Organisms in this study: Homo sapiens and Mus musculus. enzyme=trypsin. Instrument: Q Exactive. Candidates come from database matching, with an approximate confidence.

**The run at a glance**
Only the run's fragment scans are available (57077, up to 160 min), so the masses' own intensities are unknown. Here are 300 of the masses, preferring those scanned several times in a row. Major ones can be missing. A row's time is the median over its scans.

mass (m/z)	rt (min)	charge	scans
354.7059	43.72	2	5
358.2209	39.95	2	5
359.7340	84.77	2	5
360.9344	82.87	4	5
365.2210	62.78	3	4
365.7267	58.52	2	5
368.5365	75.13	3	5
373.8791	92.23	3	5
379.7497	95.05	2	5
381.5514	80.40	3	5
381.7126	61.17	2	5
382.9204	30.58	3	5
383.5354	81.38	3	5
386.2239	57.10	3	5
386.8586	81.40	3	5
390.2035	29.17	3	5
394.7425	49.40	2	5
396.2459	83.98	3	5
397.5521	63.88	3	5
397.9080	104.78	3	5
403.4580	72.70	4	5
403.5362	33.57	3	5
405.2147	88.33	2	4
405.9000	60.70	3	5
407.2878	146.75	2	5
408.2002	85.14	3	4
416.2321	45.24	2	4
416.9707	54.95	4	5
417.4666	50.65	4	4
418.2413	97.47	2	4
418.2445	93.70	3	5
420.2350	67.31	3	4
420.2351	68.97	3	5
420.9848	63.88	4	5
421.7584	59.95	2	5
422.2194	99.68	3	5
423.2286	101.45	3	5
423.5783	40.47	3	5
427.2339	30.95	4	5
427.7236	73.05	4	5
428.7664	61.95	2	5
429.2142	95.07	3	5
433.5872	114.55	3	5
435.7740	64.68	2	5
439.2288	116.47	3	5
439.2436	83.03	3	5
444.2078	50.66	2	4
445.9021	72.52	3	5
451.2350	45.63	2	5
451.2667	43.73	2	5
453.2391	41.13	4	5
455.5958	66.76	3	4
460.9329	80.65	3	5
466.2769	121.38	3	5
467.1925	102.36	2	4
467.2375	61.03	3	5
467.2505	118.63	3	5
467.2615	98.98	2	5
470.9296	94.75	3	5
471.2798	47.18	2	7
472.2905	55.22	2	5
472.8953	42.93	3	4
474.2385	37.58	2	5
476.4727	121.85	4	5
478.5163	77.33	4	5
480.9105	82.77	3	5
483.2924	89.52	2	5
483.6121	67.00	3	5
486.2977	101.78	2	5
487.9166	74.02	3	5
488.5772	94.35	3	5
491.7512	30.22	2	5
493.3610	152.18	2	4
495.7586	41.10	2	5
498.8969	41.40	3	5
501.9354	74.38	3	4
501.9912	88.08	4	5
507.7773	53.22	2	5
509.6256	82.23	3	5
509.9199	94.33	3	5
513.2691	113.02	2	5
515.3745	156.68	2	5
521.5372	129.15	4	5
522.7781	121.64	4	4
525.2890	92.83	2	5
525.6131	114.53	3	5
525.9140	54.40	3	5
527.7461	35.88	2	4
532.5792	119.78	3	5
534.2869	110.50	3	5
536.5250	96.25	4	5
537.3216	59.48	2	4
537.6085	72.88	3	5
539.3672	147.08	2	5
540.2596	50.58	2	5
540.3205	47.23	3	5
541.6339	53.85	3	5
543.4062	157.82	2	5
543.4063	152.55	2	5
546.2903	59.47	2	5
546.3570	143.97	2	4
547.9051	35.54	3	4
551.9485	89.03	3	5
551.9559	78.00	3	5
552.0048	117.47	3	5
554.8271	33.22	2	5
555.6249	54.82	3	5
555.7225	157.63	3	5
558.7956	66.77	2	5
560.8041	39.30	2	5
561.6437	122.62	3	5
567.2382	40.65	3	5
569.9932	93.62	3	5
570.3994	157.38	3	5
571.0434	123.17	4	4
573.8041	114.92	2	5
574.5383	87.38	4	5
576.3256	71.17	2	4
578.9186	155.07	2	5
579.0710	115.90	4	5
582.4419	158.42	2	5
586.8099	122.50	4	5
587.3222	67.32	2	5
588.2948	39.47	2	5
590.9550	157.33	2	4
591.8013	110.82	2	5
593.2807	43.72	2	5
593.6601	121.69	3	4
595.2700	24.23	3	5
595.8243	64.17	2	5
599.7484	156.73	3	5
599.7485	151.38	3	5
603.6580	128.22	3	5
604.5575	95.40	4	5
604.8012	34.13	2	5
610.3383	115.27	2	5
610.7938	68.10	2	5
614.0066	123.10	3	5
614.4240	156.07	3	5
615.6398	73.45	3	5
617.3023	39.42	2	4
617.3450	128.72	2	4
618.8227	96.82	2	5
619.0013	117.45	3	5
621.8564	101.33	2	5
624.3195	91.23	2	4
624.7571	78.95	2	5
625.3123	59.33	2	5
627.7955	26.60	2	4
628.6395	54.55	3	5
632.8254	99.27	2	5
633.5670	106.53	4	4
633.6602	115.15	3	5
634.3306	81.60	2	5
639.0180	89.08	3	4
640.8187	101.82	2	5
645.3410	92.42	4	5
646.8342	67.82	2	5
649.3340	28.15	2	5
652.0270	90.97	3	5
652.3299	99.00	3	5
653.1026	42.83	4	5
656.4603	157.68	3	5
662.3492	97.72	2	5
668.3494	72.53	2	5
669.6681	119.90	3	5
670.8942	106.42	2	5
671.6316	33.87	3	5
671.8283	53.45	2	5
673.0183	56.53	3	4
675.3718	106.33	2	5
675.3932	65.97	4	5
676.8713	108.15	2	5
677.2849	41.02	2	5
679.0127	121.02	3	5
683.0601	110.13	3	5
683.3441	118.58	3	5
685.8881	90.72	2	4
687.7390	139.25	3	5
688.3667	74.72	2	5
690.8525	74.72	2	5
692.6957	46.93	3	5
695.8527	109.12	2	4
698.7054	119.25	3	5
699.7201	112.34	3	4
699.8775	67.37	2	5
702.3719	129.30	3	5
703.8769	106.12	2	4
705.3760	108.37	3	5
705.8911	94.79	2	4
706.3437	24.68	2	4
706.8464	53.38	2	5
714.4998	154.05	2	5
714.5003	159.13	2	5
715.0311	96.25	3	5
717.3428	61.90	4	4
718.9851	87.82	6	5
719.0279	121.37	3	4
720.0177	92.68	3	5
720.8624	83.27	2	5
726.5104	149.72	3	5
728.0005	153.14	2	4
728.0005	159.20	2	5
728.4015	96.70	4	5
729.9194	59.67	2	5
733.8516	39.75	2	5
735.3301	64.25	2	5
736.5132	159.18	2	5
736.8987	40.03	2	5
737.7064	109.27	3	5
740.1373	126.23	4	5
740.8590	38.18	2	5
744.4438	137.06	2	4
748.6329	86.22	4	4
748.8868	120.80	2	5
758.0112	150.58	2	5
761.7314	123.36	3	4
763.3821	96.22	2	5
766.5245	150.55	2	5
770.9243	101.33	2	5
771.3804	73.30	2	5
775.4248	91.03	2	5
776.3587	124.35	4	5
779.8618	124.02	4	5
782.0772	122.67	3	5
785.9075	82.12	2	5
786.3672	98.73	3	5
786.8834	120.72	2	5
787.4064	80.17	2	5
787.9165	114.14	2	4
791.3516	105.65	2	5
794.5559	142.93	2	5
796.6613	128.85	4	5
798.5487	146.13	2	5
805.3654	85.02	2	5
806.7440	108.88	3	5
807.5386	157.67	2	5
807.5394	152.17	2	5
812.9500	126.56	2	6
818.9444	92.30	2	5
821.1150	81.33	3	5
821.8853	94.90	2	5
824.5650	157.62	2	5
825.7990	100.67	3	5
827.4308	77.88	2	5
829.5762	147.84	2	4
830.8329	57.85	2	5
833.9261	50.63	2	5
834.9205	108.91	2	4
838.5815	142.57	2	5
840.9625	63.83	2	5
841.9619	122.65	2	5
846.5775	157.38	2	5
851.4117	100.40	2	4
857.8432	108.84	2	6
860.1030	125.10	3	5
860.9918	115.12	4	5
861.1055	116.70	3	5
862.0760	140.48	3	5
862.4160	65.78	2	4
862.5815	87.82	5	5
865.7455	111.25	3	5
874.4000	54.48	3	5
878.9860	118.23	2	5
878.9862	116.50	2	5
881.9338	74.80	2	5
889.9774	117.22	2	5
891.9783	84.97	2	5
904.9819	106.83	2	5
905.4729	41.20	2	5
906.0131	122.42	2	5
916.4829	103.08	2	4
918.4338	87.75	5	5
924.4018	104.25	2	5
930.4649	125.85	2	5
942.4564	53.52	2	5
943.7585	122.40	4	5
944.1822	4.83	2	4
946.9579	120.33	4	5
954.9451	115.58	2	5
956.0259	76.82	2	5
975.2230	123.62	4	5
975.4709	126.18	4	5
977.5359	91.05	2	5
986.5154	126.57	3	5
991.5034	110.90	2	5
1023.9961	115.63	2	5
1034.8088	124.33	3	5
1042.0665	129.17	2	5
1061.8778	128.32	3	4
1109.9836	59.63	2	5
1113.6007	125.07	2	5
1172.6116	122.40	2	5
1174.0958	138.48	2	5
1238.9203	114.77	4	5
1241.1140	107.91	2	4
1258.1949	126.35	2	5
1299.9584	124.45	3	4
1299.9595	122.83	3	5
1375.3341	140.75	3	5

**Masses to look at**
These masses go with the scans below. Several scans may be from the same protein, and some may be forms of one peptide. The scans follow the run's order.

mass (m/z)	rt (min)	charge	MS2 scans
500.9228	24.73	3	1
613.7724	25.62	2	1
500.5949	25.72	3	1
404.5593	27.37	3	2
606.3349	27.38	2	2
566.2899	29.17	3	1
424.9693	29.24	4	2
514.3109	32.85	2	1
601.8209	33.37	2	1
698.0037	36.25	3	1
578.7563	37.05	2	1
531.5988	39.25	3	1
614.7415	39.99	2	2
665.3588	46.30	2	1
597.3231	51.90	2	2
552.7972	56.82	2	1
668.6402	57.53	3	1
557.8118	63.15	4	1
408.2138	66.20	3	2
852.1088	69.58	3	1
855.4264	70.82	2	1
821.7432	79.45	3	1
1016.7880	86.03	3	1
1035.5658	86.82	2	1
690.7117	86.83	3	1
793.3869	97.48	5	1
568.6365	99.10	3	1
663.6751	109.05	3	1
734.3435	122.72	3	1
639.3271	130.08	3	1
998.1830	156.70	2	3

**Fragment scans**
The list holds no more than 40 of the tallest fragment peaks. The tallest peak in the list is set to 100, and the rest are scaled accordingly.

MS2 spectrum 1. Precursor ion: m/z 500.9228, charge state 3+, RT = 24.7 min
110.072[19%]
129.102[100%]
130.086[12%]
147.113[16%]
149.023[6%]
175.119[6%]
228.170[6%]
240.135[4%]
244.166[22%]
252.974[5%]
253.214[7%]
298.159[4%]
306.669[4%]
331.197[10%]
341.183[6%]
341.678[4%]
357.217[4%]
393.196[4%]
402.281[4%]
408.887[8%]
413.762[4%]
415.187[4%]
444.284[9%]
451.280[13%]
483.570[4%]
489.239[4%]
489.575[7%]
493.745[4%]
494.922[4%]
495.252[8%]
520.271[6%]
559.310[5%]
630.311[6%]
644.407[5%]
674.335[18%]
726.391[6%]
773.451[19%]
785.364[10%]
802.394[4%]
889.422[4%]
Candidate peptides:
  KKEEPSQN(+0.98)DISPK, 0.99
From: Nucleolar RNA helicase 2 (DDX21, Q9NR30)
Labelled peaks: 147.113 -> y1+ | 244.166 -> y2+ | 331.197 -> y3+ | 444.284 -> y4+ | 559.310 -> y5+ | 674.335 -> y6+ | 802.394 -> y7+ | 889.422 -> y8+ | 493.745 -> y9++ | 129.102 -> b2++ | 306.669 -> b5++ | 130.086 -> y1-NH3+ | 785.364 -> y7-NH3+ | 298.159 -> b5-NH3++ | 341.183 -> b6-H2O++ | 341.678 -> b6-NH3++ | 494.922 -> parent-H2O+++ | 495.252 -> parent-NH3+++

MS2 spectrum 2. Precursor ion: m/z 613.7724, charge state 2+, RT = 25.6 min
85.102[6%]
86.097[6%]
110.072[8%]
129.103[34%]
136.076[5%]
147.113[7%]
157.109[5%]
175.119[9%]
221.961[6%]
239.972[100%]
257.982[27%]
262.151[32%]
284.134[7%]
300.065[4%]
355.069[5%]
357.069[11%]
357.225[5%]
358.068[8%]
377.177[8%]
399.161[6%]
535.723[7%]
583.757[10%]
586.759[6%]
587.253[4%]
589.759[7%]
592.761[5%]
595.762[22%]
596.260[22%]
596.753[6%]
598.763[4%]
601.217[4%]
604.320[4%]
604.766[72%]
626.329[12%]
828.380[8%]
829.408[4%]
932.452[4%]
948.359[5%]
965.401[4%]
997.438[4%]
Candidate peptides:
  ISRPGDSDDSR with a sodium ion in place of a proton (+21.982 Da); the site is not settled, 0.90
From: Heterogeneous nuclear ribonucleoprotein L (HNRNPL, P14866)
Labelled peaks: 175.119 -> y1+ | 262.151 -> y2+ | 399.161 -> y3+ | 601.217 -> y5+ | 357.225 -> b3+ | 626.329 -> b6+ | 828.380 -> b8+ | 965.401 -> b9+ | 157.109 -> y1-H2O+ | 948.359 -> b9-NH3+ | 604.766 -> parent-H2O++ | 86.097 -> imm. L/I

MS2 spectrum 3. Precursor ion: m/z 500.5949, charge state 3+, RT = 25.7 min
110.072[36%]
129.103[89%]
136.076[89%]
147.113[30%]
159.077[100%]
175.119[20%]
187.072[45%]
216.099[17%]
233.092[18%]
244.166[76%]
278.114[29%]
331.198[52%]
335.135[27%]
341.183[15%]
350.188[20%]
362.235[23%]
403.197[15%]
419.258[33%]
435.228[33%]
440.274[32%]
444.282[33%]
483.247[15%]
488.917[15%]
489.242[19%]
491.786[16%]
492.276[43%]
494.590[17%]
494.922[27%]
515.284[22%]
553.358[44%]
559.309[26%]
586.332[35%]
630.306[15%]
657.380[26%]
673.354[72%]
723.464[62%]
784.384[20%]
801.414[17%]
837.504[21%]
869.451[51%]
Compared with scan 1, this peptide measures about 0.98 Da lighter. The peaks in common include scan 1's b2++, y1+, y2+, y3+, y4+ and y5+. Moved by the same mass: scan 1's y6+ to 673.354, y7+ to 801.414.
Candidate peptides:
  KKEEPSQNDISPK, 0.99
From: Nucleolar RNA helicase 2 (DDX21, Q9NR30)
Labelled peaks: 147.113 -> y1+ | 244.166 -> y2+ | 331.198 -> y3+ | 444.282 -> y4+ | 559.309 -> y5+ | 673.354 -> y6+ | 801.414 -> y7+ | 129.103 -> b2++ | 515.284 -> b4+ | 350.188 -> b6++ | 784.384 -> y7-NH3+ | 341.183 -> b6-H2O++ | 494.590 -> parent-H2O+++ | 494.922 -> parent-NH3+++

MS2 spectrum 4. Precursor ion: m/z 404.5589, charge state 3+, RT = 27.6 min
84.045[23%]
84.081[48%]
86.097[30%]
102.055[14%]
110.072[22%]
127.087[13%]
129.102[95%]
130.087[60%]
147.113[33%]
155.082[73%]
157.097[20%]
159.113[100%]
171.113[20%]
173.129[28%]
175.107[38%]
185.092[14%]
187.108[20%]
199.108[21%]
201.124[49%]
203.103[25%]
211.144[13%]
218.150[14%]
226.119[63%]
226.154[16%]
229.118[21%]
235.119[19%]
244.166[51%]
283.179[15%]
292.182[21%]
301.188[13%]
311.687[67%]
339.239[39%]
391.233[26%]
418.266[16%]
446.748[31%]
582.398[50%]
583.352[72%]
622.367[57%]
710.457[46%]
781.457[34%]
Candidate peptides:
  TTVEPTPGKGPK, 0.99
From: Echinoderm microtubule-associated protein-like 4 (EML4, Q9HC35)
Labelled peaks: 147.113 -> y1+ | 244.166 -> y2+ | 301.188 -> y3+ | 583.352 -> y6+ | 292.182 -> y6++ | 781.457 -> y8+ | 391.233 -> y8++ | 203.103 -> b2+ | 129.102 -> y1-H2O+ | 130.087 -> y1-NH3+ | 226.154 -> y2-H2O+ | 283.179 -> y3-H2O+ | 446.748 -> y9-H2O++ | 185.092 -> b2-H2O+ | 175.107 -> a2+ | 84.045 -> imm. E-H2O | 84.081 -> imm. K-NH3 | 102.055 -> imm. E

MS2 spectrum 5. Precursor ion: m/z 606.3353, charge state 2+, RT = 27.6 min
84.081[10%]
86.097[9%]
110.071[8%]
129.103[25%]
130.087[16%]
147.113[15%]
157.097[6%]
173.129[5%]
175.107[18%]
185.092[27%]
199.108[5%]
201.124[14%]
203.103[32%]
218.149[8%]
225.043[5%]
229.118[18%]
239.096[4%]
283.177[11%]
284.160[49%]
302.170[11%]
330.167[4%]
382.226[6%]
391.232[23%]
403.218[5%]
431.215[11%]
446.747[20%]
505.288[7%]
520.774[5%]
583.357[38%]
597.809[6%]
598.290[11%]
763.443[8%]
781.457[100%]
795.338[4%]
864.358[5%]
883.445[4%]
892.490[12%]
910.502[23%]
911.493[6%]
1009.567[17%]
The same neutral mass as scan 4, at another charge and at about the same time. Recurring here: scan 4's b2+, y1+, y6+, y8+ and y8++.
Candidate peptides:
  TTVEPTPGKGPK, 0.99
From: Echinoderm microtubule-associated protein-like 4 (EML4, Q9HC35)
Labelled peaks: 147.113 -> y1+ | 583.357 -> y6+ | 781.457 -> y8+ | 391.232 -> y8++ | 910.502 -> y9+ | 1009.567 -> y10+ | 505.288 -> y10++ | 203.103 -> b2+ | 302.170 -> b3+ | 431.215 -> b4+ | 129.103 -> y1-H2O+ | 130.087 -> y1-NH3+ | 283.177 -> y3-H2O+ | 763.443 -> y8-H2O+ | 382.226 -> y8-H2O++ | 892.490 -> y9-H2O+ | 446.747 -> y9-H2O++ | 185.092 -> b2-H2O+ | 284.160 -> b3-H2O+ | 175.107 -> a2+ | 403.218 -> a4+ | 173.129 -> int. TV-CO | 199.108 -> int. PT | 201.124 -> int. TV | 229.118 -> int. VE | 330.167 -> int. TVE | 84.081 -> imm. K-NH3

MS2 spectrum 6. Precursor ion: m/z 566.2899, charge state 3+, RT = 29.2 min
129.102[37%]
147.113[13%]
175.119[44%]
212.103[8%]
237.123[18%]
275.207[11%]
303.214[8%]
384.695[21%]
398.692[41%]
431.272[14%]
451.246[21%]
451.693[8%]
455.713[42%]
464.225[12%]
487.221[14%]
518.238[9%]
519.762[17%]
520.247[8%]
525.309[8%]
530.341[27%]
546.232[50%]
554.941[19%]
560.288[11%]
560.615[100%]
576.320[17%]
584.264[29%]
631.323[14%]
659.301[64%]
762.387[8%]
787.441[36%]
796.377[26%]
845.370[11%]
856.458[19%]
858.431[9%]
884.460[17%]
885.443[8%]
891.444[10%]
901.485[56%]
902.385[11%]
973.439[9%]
Candidate peptides:
  RMEELHNQEVQKR, 0.99
From: Non-POU domain-containing octamer-binding protein (NONO, Q15233)
Labelled peaks: 175.119 -> y1+ | 303.214 -> y2+ | 431.272 -> y3+ | 530.341 -> y4+ | 787.441 -> y6+ | 901.485 -> y7+ | 451.246 -> y7++ | 576.320 -> y9++ | 546.232 -> b4+ | 796.377 -> b6+ | 398.692 -> b6++ | 455.713 -> b7++ | 584.264 -> b9++ | 884.460 -> y7-NH3+ | 518.238 -> a4+ | 560.288 -> parent-H2O+++ | 560.615 -> parent-NH3+++

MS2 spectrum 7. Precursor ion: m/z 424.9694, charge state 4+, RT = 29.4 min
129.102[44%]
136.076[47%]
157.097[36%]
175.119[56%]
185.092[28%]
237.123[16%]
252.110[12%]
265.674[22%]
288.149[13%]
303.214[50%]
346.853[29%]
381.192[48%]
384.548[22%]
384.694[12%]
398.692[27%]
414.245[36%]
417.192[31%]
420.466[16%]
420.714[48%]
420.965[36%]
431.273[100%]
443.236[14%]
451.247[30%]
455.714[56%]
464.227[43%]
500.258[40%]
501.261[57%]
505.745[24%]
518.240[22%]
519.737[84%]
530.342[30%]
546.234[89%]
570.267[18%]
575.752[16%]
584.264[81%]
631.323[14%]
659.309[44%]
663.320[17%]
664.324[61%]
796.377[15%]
The same neutral mass as scan 6, in a different charge state and at about the same time. Shared peaks include that scan's b6++, b7++, b9++, y1+, y2+, y3+, y4+ and y7++.
Candidate peptides:
  RMEELHNQEVQKR, 0.99
From: Non-POU domain-containing octamer-binding protein (NONO, Q15233)
Labelled peaks: 175.119 -> y1+ | 303.214 -> y2+ | 431.273 -> y3+ | 530.342 -> y4+ | 265.674 -> y4++ | 451.247 -> y7++ | 346.853 -> y8+++ | 384.548 -> y9+++ | 288.149 -> b2+ | 417.192 -> b3+ | 546.234 -> b4+ | 796.377 -> b6+ | 398.692 -> b6++ | 455.714 -> b7++ | 519.737 -> b8++ | 584.264 -> b9++ | 414.245 -> y3-NH3+ | 575.752 -> b9-NH3++ | 518.240 -> a4+ | 420.466 -> parent-H2O++++ | 420.714 -> parent-NH3++++ | 252.110 -> int. HN | 420.965 -> parent-NH3++++ isotope

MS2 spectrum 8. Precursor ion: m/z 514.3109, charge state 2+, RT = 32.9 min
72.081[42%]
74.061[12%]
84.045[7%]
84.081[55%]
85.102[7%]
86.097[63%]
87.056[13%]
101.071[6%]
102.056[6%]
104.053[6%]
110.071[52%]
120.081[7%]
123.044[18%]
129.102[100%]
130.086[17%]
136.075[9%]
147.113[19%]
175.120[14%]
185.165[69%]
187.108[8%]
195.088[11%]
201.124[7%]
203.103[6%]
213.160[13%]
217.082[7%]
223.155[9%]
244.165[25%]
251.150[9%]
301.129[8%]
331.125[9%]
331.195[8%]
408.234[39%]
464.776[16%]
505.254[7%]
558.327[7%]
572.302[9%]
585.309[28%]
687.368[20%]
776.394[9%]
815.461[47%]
Candidate peptides:
  VIKENLSPK, 0.99
From: Extended synaptotagmin-2 (ESYT2, A0FGR8)
Labelled peaks: 147.113 -> y1+ | 244.165 -> y2+ | 331.195 -> y3+ | 558.327 -> y5+ | 687.368 -> y6+ | 815.461 -> y7+ | 408.234 -> y7++ | 464.776 -> y8++ | 213.160 -> b2+ | 129.102 -> y1-H2O+ | 130.086 -> y1-NH3+ | 185.165 -> a2+ | 201.124 -> int. LS | 72.081 -> imm. V | 84.045 -> imm. E-H2O | 84.081 -> imm. K-NH3 | 86.097 -> imm. L/I | 87.056 -> imm. N | 102.056 -> imm. E

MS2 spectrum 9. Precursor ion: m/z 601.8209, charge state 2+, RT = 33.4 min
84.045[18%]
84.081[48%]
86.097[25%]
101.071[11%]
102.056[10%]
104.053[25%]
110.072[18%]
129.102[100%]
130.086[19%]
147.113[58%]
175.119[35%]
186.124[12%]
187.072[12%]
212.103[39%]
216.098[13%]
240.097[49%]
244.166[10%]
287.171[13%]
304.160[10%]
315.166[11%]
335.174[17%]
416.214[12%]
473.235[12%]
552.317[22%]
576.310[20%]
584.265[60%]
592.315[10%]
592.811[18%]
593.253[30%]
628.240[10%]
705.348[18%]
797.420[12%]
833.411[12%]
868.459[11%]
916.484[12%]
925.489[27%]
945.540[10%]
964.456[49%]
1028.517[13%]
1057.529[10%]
Candidate peptides:
  LRGEAAAGAAGMK, 0.90
From: Kinesin light chain 3 (KLC3, Q6P597)
Labelled peaks: 147.113 -> y1+ | 335.174 -> y3+ | 797.420 -> b9+ | 868.459 -> b10+ | 925.489 -> b11+ | 129.102 -> y1-H2O+ | 130.086 -> y1-NH3+ | 592.811 -> parent-H2O++ | 84.045 -> imm. E-H2O | 84.081 -> imm. K-NH3 | 86.097 -> imm. L/I | 102.056 -> imm. E | 104.053 -> imm. M

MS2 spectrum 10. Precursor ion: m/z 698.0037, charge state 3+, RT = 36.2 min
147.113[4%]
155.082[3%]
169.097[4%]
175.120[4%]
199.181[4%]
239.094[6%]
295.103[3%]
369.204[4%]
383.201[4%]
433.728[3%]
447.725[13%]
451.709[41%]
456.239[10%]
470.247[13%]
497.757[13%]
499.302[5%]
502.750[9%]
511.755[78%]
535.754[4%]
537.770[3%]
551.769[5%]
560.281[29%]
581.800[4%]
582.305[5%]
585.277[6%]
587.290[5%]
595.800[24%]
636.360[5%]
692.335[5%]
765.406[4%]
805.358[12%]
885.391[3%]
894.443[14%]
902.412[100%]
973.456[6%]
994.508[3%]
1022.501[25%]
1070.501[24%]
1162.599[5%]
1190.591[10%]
Candidate peptides:
  ASALRHEEQPAPGYDTHGR, 0.99
From: Tight junction protein 1 (TJP1, Q07157)
Labelled peaks: 175.120 -> y1+ | 369.204 -> y3+ | 470.247 -> y4+ | 585.277 -> y5+ | 805.358 -> y7+ | 902.412 -> y8+ | 451.709 -> y8++ | 973.456 -> y9+ | 1070.501 -> y10+ | 535.754 -> y10++ | 499.302 -> b5+ | 636.360 -> b6+ | 765.406 -> b7+ | 383.201 -> b7++ | 894.443 -> b8+ | 447.725 -> b8++ | 1022.501 -> b9+ | 511.755 -> b9++ | 560.281 -> b10++ | 1190.591 -> b11+ | 595.800 -> b11++ | 885.391 -> y8-NH3+ | 502.750 -> b9-H2O++ | 551.769 -> b10-NH3++ | 587.290 -> b11-NH3++ | 994.508 -> a9+ | 1162.599 -> a11+ | 692.335 -> parent-NH3+++ | 155.082 -> int. PG | 169.097 -> int. PA

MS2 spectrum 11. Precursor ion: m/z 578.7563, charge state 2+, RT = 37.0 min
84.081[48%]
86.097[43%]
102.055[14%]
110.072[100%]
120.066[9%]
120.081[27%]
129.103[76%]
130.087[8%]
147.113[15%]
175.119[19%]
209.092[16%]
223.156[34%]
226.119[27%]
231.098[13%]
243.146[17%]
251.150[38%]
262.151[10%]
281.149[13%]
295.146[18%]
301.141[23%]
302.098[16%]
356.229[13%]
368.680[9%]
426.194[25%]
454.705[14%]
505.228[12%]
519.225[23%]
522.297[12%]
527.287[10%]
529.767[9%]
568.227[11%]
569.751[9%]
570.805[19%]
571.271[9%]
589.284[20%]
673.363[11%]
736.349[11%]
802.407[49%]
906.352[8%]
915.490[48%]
Candidate peptides:
  HLNSHFN(+0.98)GET, 0.99
From: TRAF family member-associated NF-kappa-B activator (TANK, Q92844)
Labelled peaks: 120.066 -> y1+ | 568.227 -> y5+ | 906.352 -> y8+ | 251.150 -> b2+ | 589.284 -> b5+ | 295.146 -> b5++ | 736.349 -> b6+ | 368.680 -> b6++ | 426.194 -> b7++ | 454.705 -> b8++ | 519.225 -> b9++ | 102.055 -> y1-H2O+ | 231.098 -> y2-H2O+ | 571.271 -> b5-H2O+ | 223.156 -> a2+ | 569.751 -> parent-H2O++ | 302.098 -> int. N(+0.98)GE | 86.097 -> imm. L/I | 110.072 -> imm. H | 120.081 -> imm. F

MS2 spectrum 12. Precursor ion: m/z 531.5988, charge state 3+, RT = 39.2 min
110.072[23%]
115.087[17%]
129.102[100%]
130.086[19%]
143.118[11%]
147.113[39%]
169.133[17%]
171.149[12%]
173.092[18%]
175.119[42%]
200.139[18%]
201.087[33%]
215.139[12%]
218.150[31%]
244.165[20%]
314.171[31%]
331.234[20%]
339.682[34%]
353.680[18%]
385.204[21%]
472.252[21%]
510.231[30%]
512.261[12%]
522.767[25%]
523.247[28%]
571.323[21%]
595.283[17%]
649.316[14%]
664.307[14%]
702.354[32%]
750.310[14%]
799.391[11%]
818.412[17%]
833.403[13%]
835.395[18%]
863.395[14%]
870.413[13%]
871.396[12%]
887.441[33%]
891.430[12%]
Candidate peptides:
  KEHDPVGQMVNNPK, 0.99
From: Exportin-2 (CSE1L, P55060)
Labelled peaks: 147.113 -> y1+ | 244.165 -> y2+ | 472.252 -> y4+ | 571.323 -> y5+ | 702.354 -> y6+ | 887.441 -> y8+ | 510.231 -> b4+ | 353.680 -> b6++ | 891.430 -> b8+ | 129.102 -> y1-H2O+ | 130.086 -> y1-NH3+ | 870.413 -> y8-NH3+ | 110.072 -> imm. H

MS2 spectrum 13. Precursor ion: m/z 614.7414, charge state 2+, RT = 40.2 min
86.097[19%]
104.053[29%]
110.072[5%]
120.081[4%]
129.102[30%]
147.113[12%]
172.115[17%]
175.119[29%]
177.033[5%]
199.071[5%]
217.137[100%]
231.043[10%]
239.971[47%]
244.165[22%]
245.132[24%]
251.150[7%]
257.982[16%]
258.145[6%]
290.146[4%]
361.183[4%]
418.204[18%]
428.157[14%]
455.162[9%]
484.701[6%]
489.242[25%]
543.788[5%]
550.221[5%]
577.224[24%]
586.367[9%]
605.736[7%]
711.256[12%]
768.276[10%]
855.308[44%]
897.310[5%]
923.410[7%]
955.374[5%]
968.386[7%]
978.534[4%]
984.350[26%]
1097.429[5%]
Candidate peptides: unidentified

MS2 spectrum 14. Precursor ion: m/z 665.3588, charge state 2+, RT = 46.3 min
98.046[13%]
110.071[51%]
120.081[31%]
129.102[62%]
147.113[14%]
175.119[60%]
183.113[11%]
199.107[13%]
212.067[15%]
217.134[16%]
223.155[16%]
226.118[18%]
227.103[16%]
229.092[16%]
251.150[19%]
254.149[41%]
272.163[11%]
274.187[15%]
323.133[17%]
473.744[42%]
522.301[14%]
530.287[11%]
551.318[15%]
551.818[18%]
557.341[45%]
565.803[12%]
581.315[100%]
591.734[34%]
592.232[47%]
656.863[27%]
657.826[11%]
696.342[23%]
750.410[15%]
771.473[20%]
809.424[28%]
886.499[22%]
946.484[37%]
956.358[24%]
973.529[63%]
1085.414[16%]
Candidate peptides:
  NNKSDTLPLATR, 0.99
From: Periodic tryptophan protein 2 homolog (PWP2, Q15269)
Labelled peaks: 175.119 -> y1+ | 557.341 -> y5+ | 771.473 -> y7+ | 886.499 -> y8+ | 973.529 -> y9+ | 551.318 -> y10++ | 229.092 -> b2+ | 212.067 -> b2-NH3+ | 551.818 -> y10++ isotope
Further peaks fit a co-eluting peptide: VTAIHIDPATHR (2+, m/z 665.87): 272.163 -> b3+ | 522.301 -> b5+ | 581.315 -> y5+ | 696.342 -> y6+ | 750.410 -> b7+ | 809.424 -> y7+ | 946.484 -> y8+

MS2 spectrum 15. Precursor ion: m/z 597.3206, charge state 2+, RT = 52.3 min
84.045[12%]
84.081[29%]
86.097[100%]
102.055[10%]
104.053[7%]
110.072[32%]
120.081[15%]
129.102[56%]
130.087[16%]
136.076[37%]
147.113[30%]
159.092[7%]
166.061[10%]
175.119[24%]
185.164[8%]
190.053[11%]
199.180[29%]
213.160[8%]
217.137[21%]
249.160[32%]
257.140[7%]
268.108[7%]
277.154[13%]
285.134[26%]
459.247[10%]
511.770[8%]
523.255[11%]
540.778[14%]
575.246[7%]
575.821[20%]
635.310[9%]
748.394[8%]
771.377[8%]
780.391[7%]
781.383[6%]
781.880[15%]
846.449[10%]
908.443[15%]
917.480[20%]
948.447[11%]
Candidate peptides:
  LYASHSQFIK, 0.90
From: ADP-ribose pyrophosphatase, mitochondrial (NUDT9, Q9BW91)
Labelled peaks: 147.113 -> y1+ | 846.449 -> y7+ | 917.480 -> y8+ | 459.247 -> y8++ | 540.778 -> y9++ | 277.154 -> b2+ | 129.102 -> y1-H2O+ | 130.087 -> y1-NH3+ | 249.160 -> a2+ | 84.045 -> imm. Q-NH3 | 84.081 -> imm. K-NH3 | 86.097 -> imm. L/I | 110.072 -> imm. H | 120.081 -> imm. F | 136.076 -> imm. Y

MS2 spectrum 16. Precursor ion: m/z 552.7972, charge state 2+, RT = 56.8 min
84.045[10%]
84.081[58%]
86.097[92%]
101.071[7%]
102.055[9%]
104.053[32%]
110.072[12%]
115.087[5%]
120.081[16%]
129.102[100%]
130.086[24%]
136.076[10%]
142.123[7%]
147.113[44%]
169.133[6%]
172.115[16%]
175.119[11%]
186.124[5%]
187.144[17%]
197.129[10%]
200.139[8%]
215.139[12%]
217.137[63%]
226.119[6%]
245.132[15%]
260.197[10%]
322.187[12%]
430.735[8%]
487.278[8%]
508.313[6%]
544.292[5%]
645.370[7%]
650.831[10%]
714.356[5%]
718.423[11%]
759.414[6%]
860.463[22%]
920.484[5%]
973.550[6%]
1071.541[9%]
Candidate peptides:
  MLTNHTFIK, 0.99
From: Dual specificity mitogen-activated protein kinase kinase 2 (MAP2K2, P36507)
Labelled peaks: 147.113 -> y1+ | 260.197 -> y2+ | 508.313 -> y4+ | 645.370 -> y5+ | 759.414 -> y6+ | 860.463 -> y7+ | 430.735 -> y7++ | 973.550 -> y8+ | 487.278 -> y8++ | 245.132 -> b2+ | 129.102 -> y1-H2O+ | 130.086 -> y1-NH3+ | 217.137 -> a2+ | 187.144 -> int. LT-CO | 197.129 -> int. LT-H2O | 215.139 -> int. LT | 84.081 -> imm. K-NH3 | 86.097 -> imm. L/I | 104.053 -> imm. M | 110.072 -> imm. H | 120.081 -> imm. F

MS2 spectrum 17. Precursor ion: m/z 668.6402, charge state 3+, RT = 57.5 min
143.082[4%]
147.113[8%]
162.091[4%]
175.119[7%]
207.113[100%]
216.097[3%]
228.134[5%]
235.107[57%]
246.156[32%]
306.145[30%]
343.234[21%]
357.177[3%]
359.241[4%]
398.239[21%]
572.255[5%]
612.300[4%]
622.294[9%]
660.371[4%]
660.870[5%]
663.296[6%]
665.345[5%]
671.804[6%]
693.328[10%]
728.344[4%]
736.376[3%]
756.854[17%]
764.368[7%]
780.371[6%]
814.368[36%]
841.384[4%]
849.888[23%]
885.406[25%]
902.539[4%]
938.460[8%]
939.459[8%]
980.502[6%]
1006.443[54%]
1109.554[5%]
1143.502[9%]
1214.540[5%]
Candidate peptides:
  SFAAN(+0.98)GIQAHPESSTGSDAR, 0.99
From: Deoxynucleotidyltransferase terminal-interacting protein 2 (DNTTIP2, Q5QJE6)
Labelled peaks: 175.119 -> y1+ | 246.156 -> y2+ | 1006.443 -> y10+ | 1143.502 -> y11+ | 572.255 -> y11++ | 1214.540 -> y12+ | 671.804 -> y13++ | 728.344 -> y14++ | 756.854 -> y15++ | 814.368 -> y16++ | 849.888 -> y17++ | 885.406 -> y18++ | 235.107 -> b2+ | 306.145 -> b3+ | 216.097 -> y4-NH3++ | 663.296 -> y13-NH3++ | 207.113 -> a2+ | 143.082 -> int. AA | 357.177 -> int. AN(+0.98)GI

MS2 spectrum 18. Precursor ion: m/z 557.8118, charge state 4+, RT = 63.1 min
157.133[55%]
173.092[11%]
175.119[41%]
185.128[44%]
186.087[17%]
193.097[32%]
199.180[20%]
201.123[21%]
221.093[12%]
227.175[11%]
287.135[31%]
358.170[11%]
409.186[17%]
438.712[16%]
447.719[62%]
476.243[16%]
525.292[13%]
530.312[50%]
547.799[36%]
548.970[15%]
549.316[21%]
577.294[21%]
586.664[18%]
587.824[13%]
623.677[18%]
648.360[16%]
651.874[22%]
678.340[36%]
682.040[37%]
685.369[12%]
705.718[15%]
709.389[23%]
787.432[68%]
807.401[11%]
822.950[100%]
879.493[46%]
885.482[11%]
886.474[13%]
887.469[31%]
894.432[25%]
Candidate peptides:
  IATGQIAGVDKDGRPLQPHVR, 0.99
From: Echinoderm microtubule-associated protein-like 4 (EML4, Q9HC35)
Labelled peaks: 175.119 -> y1+ | 530.312 -> y9++ | 587.824 -> y10++ | 651.874 -> y11++ | 709.389 -> y12++ | 787.432 -> y14++ | 525.292 -> y14+++ | 822.950 -> y15++ | 548.970 -> y15+++ | 879.493 -> y16++ | 586.664 -> y16+++ | 648.360 -> y18+++ | 682.040 -> y19+++ | 705.718 -> y20+++ | 185.128 -> b2+ | 157.133 -> a2+ | 173.092 -> int. AT | 186.087 -> int. GQ | 287.135 -> int. TGQ | 358.170 -> int. ATGQ

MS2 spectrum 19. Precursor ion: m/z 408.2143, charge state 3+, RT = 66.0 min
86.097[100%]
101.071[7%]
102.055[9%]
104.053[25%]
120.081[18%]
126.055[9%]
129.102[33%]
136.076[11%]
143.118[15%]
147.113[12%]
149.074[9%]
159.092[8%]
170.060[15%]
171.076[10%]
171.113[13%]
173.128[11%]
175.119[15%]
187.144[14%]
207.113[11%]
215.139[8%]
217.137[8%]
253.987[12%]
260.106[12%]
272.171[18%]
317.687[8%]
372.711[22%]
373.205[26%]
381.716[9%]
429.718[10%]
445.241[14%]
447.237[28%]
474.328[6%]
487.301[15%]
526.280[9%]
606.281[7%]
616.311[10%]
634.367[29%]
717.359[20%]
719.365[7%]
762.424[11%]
Candidate peptides:
  ESLMQFSKPR, 0.99
From: Regulator of nonsense transcripts 1 (UPF1, Q92900)
Labelled peaks: 175.119 -> y1+ | 272.171 -> y2+ | 487.301 -> y4+ | 634.367 -> y5+ | 317.687 -> y5++ | 762.424 -> y6+ | 381.716 -> y6++ | 447.237 -> y7++ | 372.711 -> y6-H2O++ | 373.205 -> y6-NH3++ | 102.055 -> a1+ | 260.106 -> int. MQ | 86.097 -> imm. L/I | 101.071 -> imm. Q | 104.053 -> imm. M | 120.081 -> imm. F

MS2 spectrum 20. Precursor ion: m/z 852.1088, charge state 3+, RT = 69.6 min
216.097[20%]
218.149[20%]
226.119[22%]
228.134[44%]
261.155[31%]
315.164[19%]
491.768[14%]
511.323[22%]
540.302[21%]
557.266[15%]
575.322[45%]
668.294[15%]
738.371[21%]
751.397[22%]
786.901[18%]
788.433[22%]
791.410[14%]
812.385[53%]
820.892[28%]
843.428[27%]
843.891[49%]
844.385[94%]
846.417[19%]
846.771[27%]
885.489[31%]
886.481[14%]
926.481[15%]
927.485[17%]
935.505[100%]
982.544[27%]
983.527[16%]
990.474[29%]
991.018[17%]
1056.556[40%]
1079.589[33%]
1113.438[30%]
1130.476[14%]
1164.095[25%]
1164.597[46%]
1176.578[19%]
Candidate peptides:
  INSQNQPTGIHREPPPPPFSVNK, 0.99
From: Inositol polyphosphate 5-phosphatase OCRL (OCRL, Q01968)
Labelled peaks: 261.155 -> y2+ | 788.433 -> y7+ | 885.489 -> y8+ | 982.544 -> y9+ | 491.768 -> y9++ | 1079.589 -> y10+ | 540.302 -> y10++ | 751.397 -> y13++ | 935.505 -> y17++ | 1056.556 -> y19++ | 1164.095 -> y21++ | 228.134 -> b2+ | 315.164 -> b3+ | 557.266 -> b5+ | 738.371 -> b13++ | 786.901 -> b14++ | 926.481 -> y17-H2O++ | 991.018 -> y18-NH3++ | 668.294 -> b6-NH3+ | 216.097 -> int. SQ | 226.119 -> int. QP | 1164.597 -> y21++ isotope

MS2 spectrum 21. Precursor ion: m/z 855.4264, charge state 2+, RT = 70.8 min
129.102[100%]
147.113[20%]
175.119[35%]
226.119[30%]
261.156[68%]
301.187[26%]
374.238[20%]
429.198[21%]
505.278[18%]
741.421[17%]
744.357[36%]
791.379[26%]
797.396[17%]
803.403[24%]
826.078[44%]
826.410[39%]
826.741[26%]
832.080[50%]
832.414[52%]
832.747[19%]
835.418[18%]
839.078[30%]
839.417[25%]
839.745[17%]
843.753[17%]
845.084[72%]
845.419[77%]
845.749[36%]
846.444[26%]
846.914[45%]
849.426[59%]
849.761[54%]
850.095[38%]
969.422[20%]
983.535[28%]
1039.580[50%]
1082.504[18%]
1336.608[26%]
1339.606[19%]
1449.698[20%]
Candidate peptides:
  KNKEQLSDMMMINK, 0.99
From: Ras GTPase-activating-like protein IQGAP1 (IQGAP1, P46940)
Labelled peaks: 147.113 -> y1+ | 261.156 -> y2+ | 374.238 -> y3+ | 505.278 -> y4+ | 969.422 -> y8+ | 1082.504 -> y9+ | 1339.606 -> y11+ | 791.379 -> y13++ | 741.421 -> b6+ | 1336.608 -> b11+ | 1449.698 -> b12+ | 129.102 -> y1-H2O+ | 226.119 -> b2-NH3+ | 846.914 -> parent-NH3++

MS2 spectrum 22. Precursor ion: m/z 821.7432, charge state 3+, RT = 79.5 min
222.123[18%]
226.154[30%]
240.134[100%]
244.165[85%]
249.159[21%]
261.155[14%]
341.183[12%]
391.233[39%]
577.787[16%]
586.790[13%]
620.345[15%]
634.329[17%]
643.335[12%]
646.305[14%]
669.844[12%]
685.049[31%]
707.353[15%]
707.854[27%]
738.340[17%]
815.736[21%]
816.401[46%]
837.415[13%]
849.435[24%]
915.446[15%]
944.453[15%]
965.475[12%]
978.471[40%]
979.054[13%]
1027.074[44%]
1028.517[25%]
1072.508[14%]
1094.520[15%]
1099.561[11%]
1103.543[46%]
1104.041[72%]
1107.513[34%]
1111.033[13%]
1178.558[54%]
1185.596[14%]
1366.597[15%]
Candidate peptides:
  EKPKSDKTEEIAEEEETVFPK, 0.90
From: Nucleolar RNA helicase 2 (DDX21, Q9NR30)
Labelled peaks: 244.165 -> y2+ | 391.233 -> y3+ | 849.435 -> y7+ | 978.471 -> y8+ | 1107.513 -> y9+ | 1178.558 -> y10+ | 1103.543 -> y19++ | 586.790 -> b10++ | 643.335 -> b11++ | 226.154 -> y2-H2O+ | 1094.520 -> y19-H2O++ | 240.134 -> b2-H2O+ | 577.787 -> b10-H2O++ | 634.329 -> b11-H2O++ | 669.844 -> b12-H2O++ | 815.736 -> parent-H2O+++ | 1104.041 -> y19++ isotope

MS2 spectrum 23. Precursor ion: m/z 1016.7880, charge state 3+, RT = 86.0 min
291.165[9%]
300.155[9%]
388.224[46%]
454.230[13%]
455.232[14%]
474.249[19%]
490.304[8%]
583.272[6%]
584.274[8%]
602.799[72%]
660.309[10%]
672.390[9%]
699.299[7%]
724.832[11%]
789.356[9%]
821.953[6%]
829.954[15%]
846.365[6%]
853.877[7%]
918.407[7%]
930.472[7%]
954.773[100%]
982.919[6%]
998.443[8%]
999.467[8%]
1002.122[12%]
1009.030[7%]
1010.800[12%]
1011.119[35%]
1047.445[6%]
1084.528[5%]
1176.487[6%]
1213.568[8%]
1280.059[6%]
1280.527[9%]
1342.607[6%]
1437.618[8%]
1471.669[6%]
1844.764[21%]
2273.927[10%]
Candidate peptides:
  ADLLQREEEEEEEEDQEGDRETTIR, 0.99
From: Periodic tryptophan protein 2 homolog (PWP2, Q15269)
Labelled peaks: 490.304 -> y4+ | 388.224 -> y6++ | 474.249 -> y8++ | 602.799 -> y10++ | 660.309 -> y11++ | 724.832 -> y12++ | 789.356 -> y13++ | 853.877 -> y14++ | 918.407 -> y15++ | 982.919 -> y16++ | 1047.445 -> y17++ | 1176.487 -> y19++ | 954.773 -> y23+++ | 300.155 -> b3+ | 1084.528 -> b9+ | 1213.568 -> b10+ | 1342.607 -> b11+ | 1471.669 -> b12+ | 1844.764 -> b15+ | 2273.927 -> b19+ | 1437.618 -> b24++ | 930.472 -> y8-NH3+ | 1010.800 -> parent-H2O+++ | 1011.119 -> parent-NH3+++

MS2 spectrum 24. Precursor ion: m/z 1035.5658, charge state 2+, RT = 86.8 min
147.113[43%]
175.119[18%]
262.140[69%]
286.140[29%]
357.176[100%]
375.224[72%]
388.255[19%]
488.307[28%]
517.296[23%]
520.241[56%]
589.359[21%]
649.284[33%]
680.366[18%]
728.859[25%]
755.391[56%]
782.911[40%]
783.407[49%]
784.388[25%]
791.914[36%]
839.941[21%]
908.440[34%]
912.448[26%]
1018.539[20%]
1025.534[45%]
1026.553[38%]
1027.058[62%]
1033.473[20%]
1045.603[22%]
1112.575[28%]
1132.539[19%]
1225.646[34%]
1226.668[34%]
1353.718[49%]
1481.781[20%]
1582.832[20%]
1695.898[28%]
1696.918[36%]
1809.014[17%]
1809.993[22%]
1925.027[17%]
Candidate peptides:
  IREQQEQLSLQQTIIDK, 0.99
From: TRAF family member-associated NF-kappa-B activator (TANK, Q92844)
Labelled peaks: 147.113 -> y1+ | 262.140 -> y2+ | 375.224 -> y3+ | 488.307 -> y4+ | 589.359 -> y5+ | 1045.603 -> y9+ | 784.388 -> b6+ | 912.448 -> b7+ | 1025.534 -> b8+ | 1112.575 -> b9+ | 1225.646 -> b10+ | 1353.718 -> b11+ | 1481.781 -> b12+ | 1582.832 -> b13+ | 791.914 -> b13++ | 1695.898 -> b14+ | 1809.014 -> b15+ | 782.911 -> b13-H2O++ | 783.407 -> b13-NH3++ | 839.941 -> b14-NH3++ | 1026.553 -> parent-H2O++ | 1027.058 -> parent-NH3++

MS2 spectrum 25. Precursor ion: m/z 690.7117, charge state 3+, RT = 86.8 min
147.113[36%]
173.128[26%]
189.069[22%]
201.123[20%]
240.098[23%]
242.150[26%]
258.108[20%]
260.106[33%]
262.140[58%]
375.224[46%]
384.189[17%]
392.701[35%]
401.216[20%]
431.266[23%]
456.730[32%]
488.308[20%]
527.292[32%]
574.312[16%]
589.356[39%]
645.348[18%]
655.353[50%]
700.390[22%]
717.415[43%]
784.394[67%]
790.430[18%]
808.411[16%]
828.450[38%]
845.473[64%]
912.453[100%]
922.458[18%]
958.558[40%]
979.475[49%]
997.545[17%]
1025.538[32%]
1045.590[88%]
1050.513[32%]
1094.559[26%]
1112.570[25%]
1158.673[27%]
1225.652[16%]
Same neutral mass as scan 24, at another charge and at about the same time. The peaks in common include scan 24's b9+, b10+, y1+, y2+, y3+, y4+, y5+ and y9+.
Candidate peptides:
  IREQQEQLSLQQTIIDK, 0.99
From: TRAF family member-associated NF-kappa-B activator (TANK, Q92844)
Labelled peaks: 147.113 -> y1+ | 262.140 -> y2+ | 375.224 -> y3+ | 488.308 -> y4+ | 589.356 -> y5+ | 717.415 -> y6+ | 845.473 -> y7+ | 958.558 -> y8+ | 1045.590 -> y9+ | 1158.673 -> y10+ | 527.292 -> b4+ | 655.353 -> b5+ | 784.394 -> b6+ | 392.701 -> b6++ | 912.453 -> b7+ | 456.730 -> b7++ | 1025.538 -> b8+ | 1112.570 -> b9+ | 1225.652 -> b10+ | 700.390 -> y6-NH3+ | 828.450 -> y7-NH3+ | 384.189 -> b6-NH3++ | 1094.559 -> b9-H2O+ | 997.545 -> a8+ | 173.128 -> int. LS-CO | 201.123 -> int. LS | 240.098 -> int. EQ-H2O | 242.150 -> int. QL | 258.108 -> int. EQ
Further peaks fit a co-eluting peptide: GMAAAGNYAWVNR (2+, m/z 690.83): 189.069 -> b2+ | 260.106 -> b3+ | 574.312 -> y4+ | 645.348 -> y5+ | 808.411 -> y6+ | 922.458 -> y7+ | 979.475 -> y8+ | 1050.513 -> y9+

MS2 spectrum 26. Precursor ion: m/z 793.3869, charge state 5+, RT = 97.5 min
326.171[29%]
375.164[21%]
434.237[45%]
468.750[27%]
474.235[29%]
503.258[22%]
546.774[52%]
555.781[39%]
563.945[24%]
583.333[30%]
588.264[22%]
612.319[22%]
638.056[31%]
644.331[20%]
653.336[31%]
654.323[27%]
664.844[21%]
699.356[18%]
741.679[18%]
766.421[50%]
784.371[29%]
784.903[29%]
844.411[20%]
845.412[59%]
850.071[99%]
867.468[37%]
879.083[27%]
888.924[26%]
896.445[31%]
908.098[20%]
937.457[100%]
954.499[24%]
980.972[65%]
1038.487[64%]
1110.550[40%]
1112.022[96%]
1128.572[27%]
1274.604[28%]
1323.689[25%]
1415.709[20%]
Candidate peptides:
  RPPSQSLTSSSLSSPDIFDSPSPEEDKEEHISLAHR, 0.90
From: SH3 domain-containing kinase-binding protein 1 (SH3KBP1, Q96B97)
Labelled peaks: 583.333 -> y5+ | 845.412 -> y14++ | 563.945 -> y14+++ | 888.924 -> y15++ | 937.457 -> y16++ | 980.972 -> y17++ | 654.323 -> y17+++ | 1038.487 -> y18++ | 1112.022 -> y19++ | 741.679 -> y19+++ | 1274.604 -> y22++ | 850.071 -> y22+++ | 879.083 -> y23+++ | 908.098 -> y24+++ | 653.336 -> b6+ | 766.421 -> b7+ | 867.468 -> b8+ | 434.237 -> b8++ | 954.499 -> b9+ | 1128.572 -> b11+ | 664.844 -> b13++ | 1415.709 -> b14+ | 468.750 -> b9-H2O++ | 1110.550 -> b11-H2O+ | 555.781 -> b11-H2O++ | 612.319 -> b12-H2O++ | 699.356 -> b14-H2O++ | 326.171 -> int. PDI | 588.264 -> int. PDIFD

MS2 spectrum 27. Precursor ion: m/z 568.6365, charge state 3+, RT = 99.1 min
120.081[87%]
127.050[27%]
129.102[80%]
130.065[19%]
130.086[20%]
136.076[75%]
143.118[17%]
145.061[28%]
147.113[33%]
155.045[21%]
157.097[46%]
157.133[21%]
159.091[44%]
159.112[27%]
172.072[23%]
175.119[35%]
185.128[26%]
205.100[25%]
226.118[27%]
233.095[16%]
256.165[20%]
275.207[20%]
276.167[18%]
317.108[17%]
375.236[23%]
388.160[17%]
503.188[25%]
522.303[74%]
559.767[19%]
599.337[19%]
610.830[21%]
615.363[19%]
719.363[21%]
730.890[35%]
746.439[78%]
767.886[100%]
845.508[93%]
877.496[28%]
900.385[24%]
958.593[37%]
Candidate peptides:
  GSVDSNWIVGATLEKK, 0.90
From: Mitochondrial import receptor subunit TOM40 homolog (TOMM40, O96008)
Labelled peaks: 147.113 -> y1+ | 275.207 -> y2+ | 746.439 -> y7+ | 845.508 -> y8+ | 958.593 -> y9+ | 730.890 -> y13++ | 145.061 -> b2+ | 129.102 -> y1-H2O+ | 130.086 -> y1-NH3+ | 127.050 -> b2-H2O+ | 226.118 -> b3-H2O+ | 317.108 -> int. DSN | 388.160 -> int. SNW | 503.188 -> int. DSNW | 159.091 -> imm. W

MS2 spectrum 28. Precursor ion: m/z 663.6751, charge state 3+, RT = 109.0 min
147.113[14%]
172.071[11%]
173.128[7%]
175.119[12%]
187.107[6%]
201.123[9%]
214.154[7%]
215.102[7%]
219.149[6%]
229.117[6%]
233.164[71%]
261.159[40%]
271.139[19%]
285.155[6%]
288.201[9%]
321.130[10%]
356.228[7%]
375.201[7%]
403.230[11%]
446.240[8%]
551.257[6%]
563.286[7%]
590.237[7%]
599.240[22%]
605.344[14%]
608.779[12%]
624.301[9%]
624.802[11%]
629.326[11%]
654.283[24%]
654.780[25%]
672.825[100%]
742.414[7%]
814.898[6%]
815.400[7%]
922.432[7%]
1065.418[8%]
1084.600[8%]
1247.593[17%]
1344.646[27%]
Candidate peptides:
  LFVGNLPPDITEEEMRK via the M+1 peak, 0.55
  LFVGN(+0.98)LPPDITEEEMRK, 0.30
The extra dalton could be deamidation or an isotope peak.
From: Non-POU domain-containing octamer-binding protein (NONO, Q15233)
Labelled peaks (first sequence): 147.113 -> y1+ | 922.432 -> y7+ | 1247.593 -> y10+ | 624.301 -> y10++ | 1344.646 -> y11+ | 672.825 -> y11++ | 814.898 -> y14++ | 261.159 -> b2+ | 233.164 -> a2+ | 172.071 -> int. GN | 201.123 -> int. DI-CO | 229.117 -> int. DI | 271.139 -> int. VGN | 285.155 -> int. GNL | 624.802 -> y10++ isotope | 815.400 -> y14++ isotope

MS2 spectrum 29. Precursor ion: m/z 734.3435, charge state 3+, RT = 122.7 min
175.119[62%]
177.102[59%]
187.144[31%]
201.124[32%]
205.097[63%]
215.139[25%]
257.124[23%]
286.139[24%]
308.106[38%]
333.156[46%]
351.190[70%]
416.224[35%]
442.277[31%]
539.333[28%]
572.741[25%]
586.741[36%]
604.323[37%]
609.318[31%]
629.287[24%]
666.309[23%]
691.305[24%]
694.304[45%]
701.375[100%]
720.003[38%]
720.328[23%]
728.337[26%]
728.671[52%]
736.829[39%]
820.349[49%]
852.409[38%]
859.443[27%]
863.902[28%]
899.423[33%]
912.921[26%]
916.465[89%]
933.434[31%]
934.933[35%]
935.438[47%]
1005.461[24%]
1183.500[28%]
Candidate peptides:
  FGQAATMEGIGAIGGTPPAFNR and a calcium ion in place of two protons (+37.947 Da), position not fixed by the fragments, 0.40
From: Non-POU domain-containing octamer-binding protein (NONO, Q15233), if the peptide is right
Labelled peaks: 175.119 -> y1+ | 604.323 -> y5+ | 701.375 -> y6+ | 351.190 -> y6++ | 859.443 -> y8+ | 916.465 -> y9+ | 863.902 -> y17++ | 899.423 -> y18++ | 934.933 -> y19++ | 666.309 -> y20+++ | 205.097 -> b2+ | 333.156 -> b3+ | 177.102 -> a2+ | 728.337 -> parent-H2O+++ | 728.671 -> parent-NH3+++ | 257.124 -> int. GQA | 935.438 -> y19++ isotope

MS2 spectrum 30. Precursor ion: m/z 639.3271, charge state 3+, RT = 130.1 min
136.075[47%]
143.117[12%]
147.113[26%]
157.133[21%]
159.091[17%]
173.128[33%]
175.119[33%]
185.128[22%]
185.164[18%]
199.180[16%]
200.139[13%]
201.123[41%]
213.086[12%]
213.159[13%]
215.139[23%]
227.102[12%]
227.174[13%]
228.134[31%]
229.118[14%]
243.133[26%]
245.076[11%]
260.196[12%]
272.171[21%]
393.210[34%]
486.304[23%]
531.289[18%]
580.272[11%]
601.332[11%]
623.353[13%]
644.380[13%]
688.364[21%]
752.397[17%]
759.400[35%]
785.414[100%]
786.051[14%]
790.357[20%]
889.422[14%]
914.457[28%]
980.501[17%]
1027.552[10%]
Candidate peptides:
  IEFGVDEVIEPSDTLPR, 0.99
From: Ubiquitin carboxyl-terminal hydrolase 10 (USP10, Q14694)
Labelled peaks: 175.119 -> y1+ | 272.171 -> y2+ | 486.304 -> y4+ | 601.332 -> y5+ | 688.364 -> y6+ | 785.414 -> y7+ | 393.210 -> y7++ | 914.457 -> y8+ | 1027.552 -> y9+ | 243.133 -> b2+ | 790.357 -> b7+ | 889.422 -> b8+ | 215.139 -> a2+ | 185.164 -> int. VI-CO | 201.123 -> int. EV-CO | 213.159 -> int. VI | 227.102 -> int. EP | 229.118 -> int. EV | 245.076 -> int. DE

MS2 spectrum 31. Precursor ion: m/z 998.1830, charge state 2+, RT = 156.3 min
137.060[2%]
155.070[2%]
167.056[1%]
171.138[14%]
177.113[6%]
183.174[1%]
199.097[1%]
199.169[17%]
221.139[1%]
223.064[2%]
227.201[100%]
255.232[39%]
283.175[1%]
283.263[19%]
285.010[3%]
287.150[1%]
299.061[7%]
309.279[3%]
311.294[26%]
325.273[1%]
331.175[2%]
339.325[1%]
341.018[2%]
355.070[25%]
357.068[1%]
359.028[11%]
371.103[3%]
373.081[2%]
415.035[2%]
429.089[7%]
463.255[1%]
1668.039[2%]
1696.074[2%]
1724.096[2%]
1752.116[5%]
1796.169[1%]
Candidate peptides: none found

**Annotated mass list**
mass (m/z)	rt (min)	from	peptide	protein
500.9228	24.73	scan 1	KKEEPSQN(+0.98)DISPK	DDX21
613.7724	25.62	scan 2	ISRPGDSDDSR, carrying a sodium ion in place of a proton (+21.982 Da) at an undetermined site	HNRNPL
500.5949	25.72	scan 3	KKEEPSQNDISPK	DDX21
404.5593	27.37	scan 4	TTVEPTPGKGPK	EML4
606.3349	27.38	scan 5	TTVEPTPGKGPK	EML4
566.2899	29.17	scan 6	RMEELHNQEVQKR	NONO
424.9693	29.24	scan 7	RMEELHNQEVQKR	NONO
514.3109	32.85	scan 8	VIKENLSPK	ESYT2
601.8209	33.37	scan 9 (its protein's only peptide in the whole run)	LRGEAAAGAAGMK	KLC3 (rests on one peptide)
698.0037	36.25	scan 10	ASALRHEEQPAPGYDTHGR	TJP1
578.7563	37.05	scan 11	HLNSHFN(+0.98)GET	TANK
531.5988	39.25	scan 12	KEHDPVGQMVNNPK	CSE1L
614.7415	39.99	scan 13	not assigned	-
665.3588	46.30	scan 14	NNKSDTLPLATR	PWP2
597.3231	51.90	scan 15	LYASHSQFIK	NUDT9
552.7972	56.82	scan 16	MLTNHTFIK	MAP2K2
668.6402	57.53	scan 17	SFAAN(+0.98)GIQAHPESSTGSDAR	DNTTIP2
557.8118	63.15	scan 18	IATGQIAGVDKDGRPLQPHVR	EML4
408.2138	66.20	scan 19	ESLMQFSKPR	UPF1
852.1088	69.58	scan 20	INSQNQPTGIHREPPPPPFSVNK	OCRL
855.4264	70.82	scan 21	KNKEQLSDMMMINK	IQGAP1
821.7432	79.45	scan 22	EKPKSDKTEEIAEEEETVFPK	DDX21
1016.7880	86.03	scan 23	ADLLQREEEEEEEEDQEGDRETTIR	PWP2
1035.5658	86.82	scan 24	IREQQEQLSLQQTIIDK	TANK
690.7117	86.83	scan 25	IREQQEQLSLQQTIIDK	TANK
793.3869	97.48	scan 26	RPPSQSLTSSSLSSPDIFDSPSPEEDKEEHISLAHR	SH3KBP1
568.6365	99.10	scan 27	GSVDSNWIVGATLEKK	TOMM40
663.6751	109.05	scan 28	LFVGNLPPDITEEEMRK via the M+1 peak (uncertain)	NONO
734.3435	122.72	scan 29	FGQAATMEGIGAIGGTPPAFNR with a calcium ion in place of two protons (+37.947 Da); the site is not settled (only a guess)	NONO, if the peptide is right
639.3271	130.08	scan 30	IEFGVDEVIEPSDTLPR	USP10
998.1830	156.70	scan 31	not assigned	-

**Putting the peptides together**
- Scans 1, 3 and 22: 2 peptides of Nucleolar RNA helicase 2 (DDX21, Q9NR30). These scans cover residues 34-54 and 79-91 of its 783 residues.
- Scans 4, 5 and 18: 2 peptides of Echinoderm microtubule-associated protein-like 4 (EML4, Q9HC35). These scans cover residues 324-344 and 485-496 of its 981 residues.
- Scans 6, 7 and 28: 2 peptides of Non-POU domain-containing octamer-binding protein (NONO, Q15233). These scans cover residues 76-92 and 325-337 of its 471 residues. Scan 29 may belong here too.
- Scans 11, 24 and 25: 2 peptides of TRAF family member-associated NF-kappa-B activator (TANK, Q92844). These scans cover residues 41-57 and 416-425 of its 425 residues.
- Scans 14 and 23: 2 peptides of Periodic tryptophan protein 2 homolog (PWP2, Q15269). These scans cover residues 44-55 and 234-258 of its 919 residues.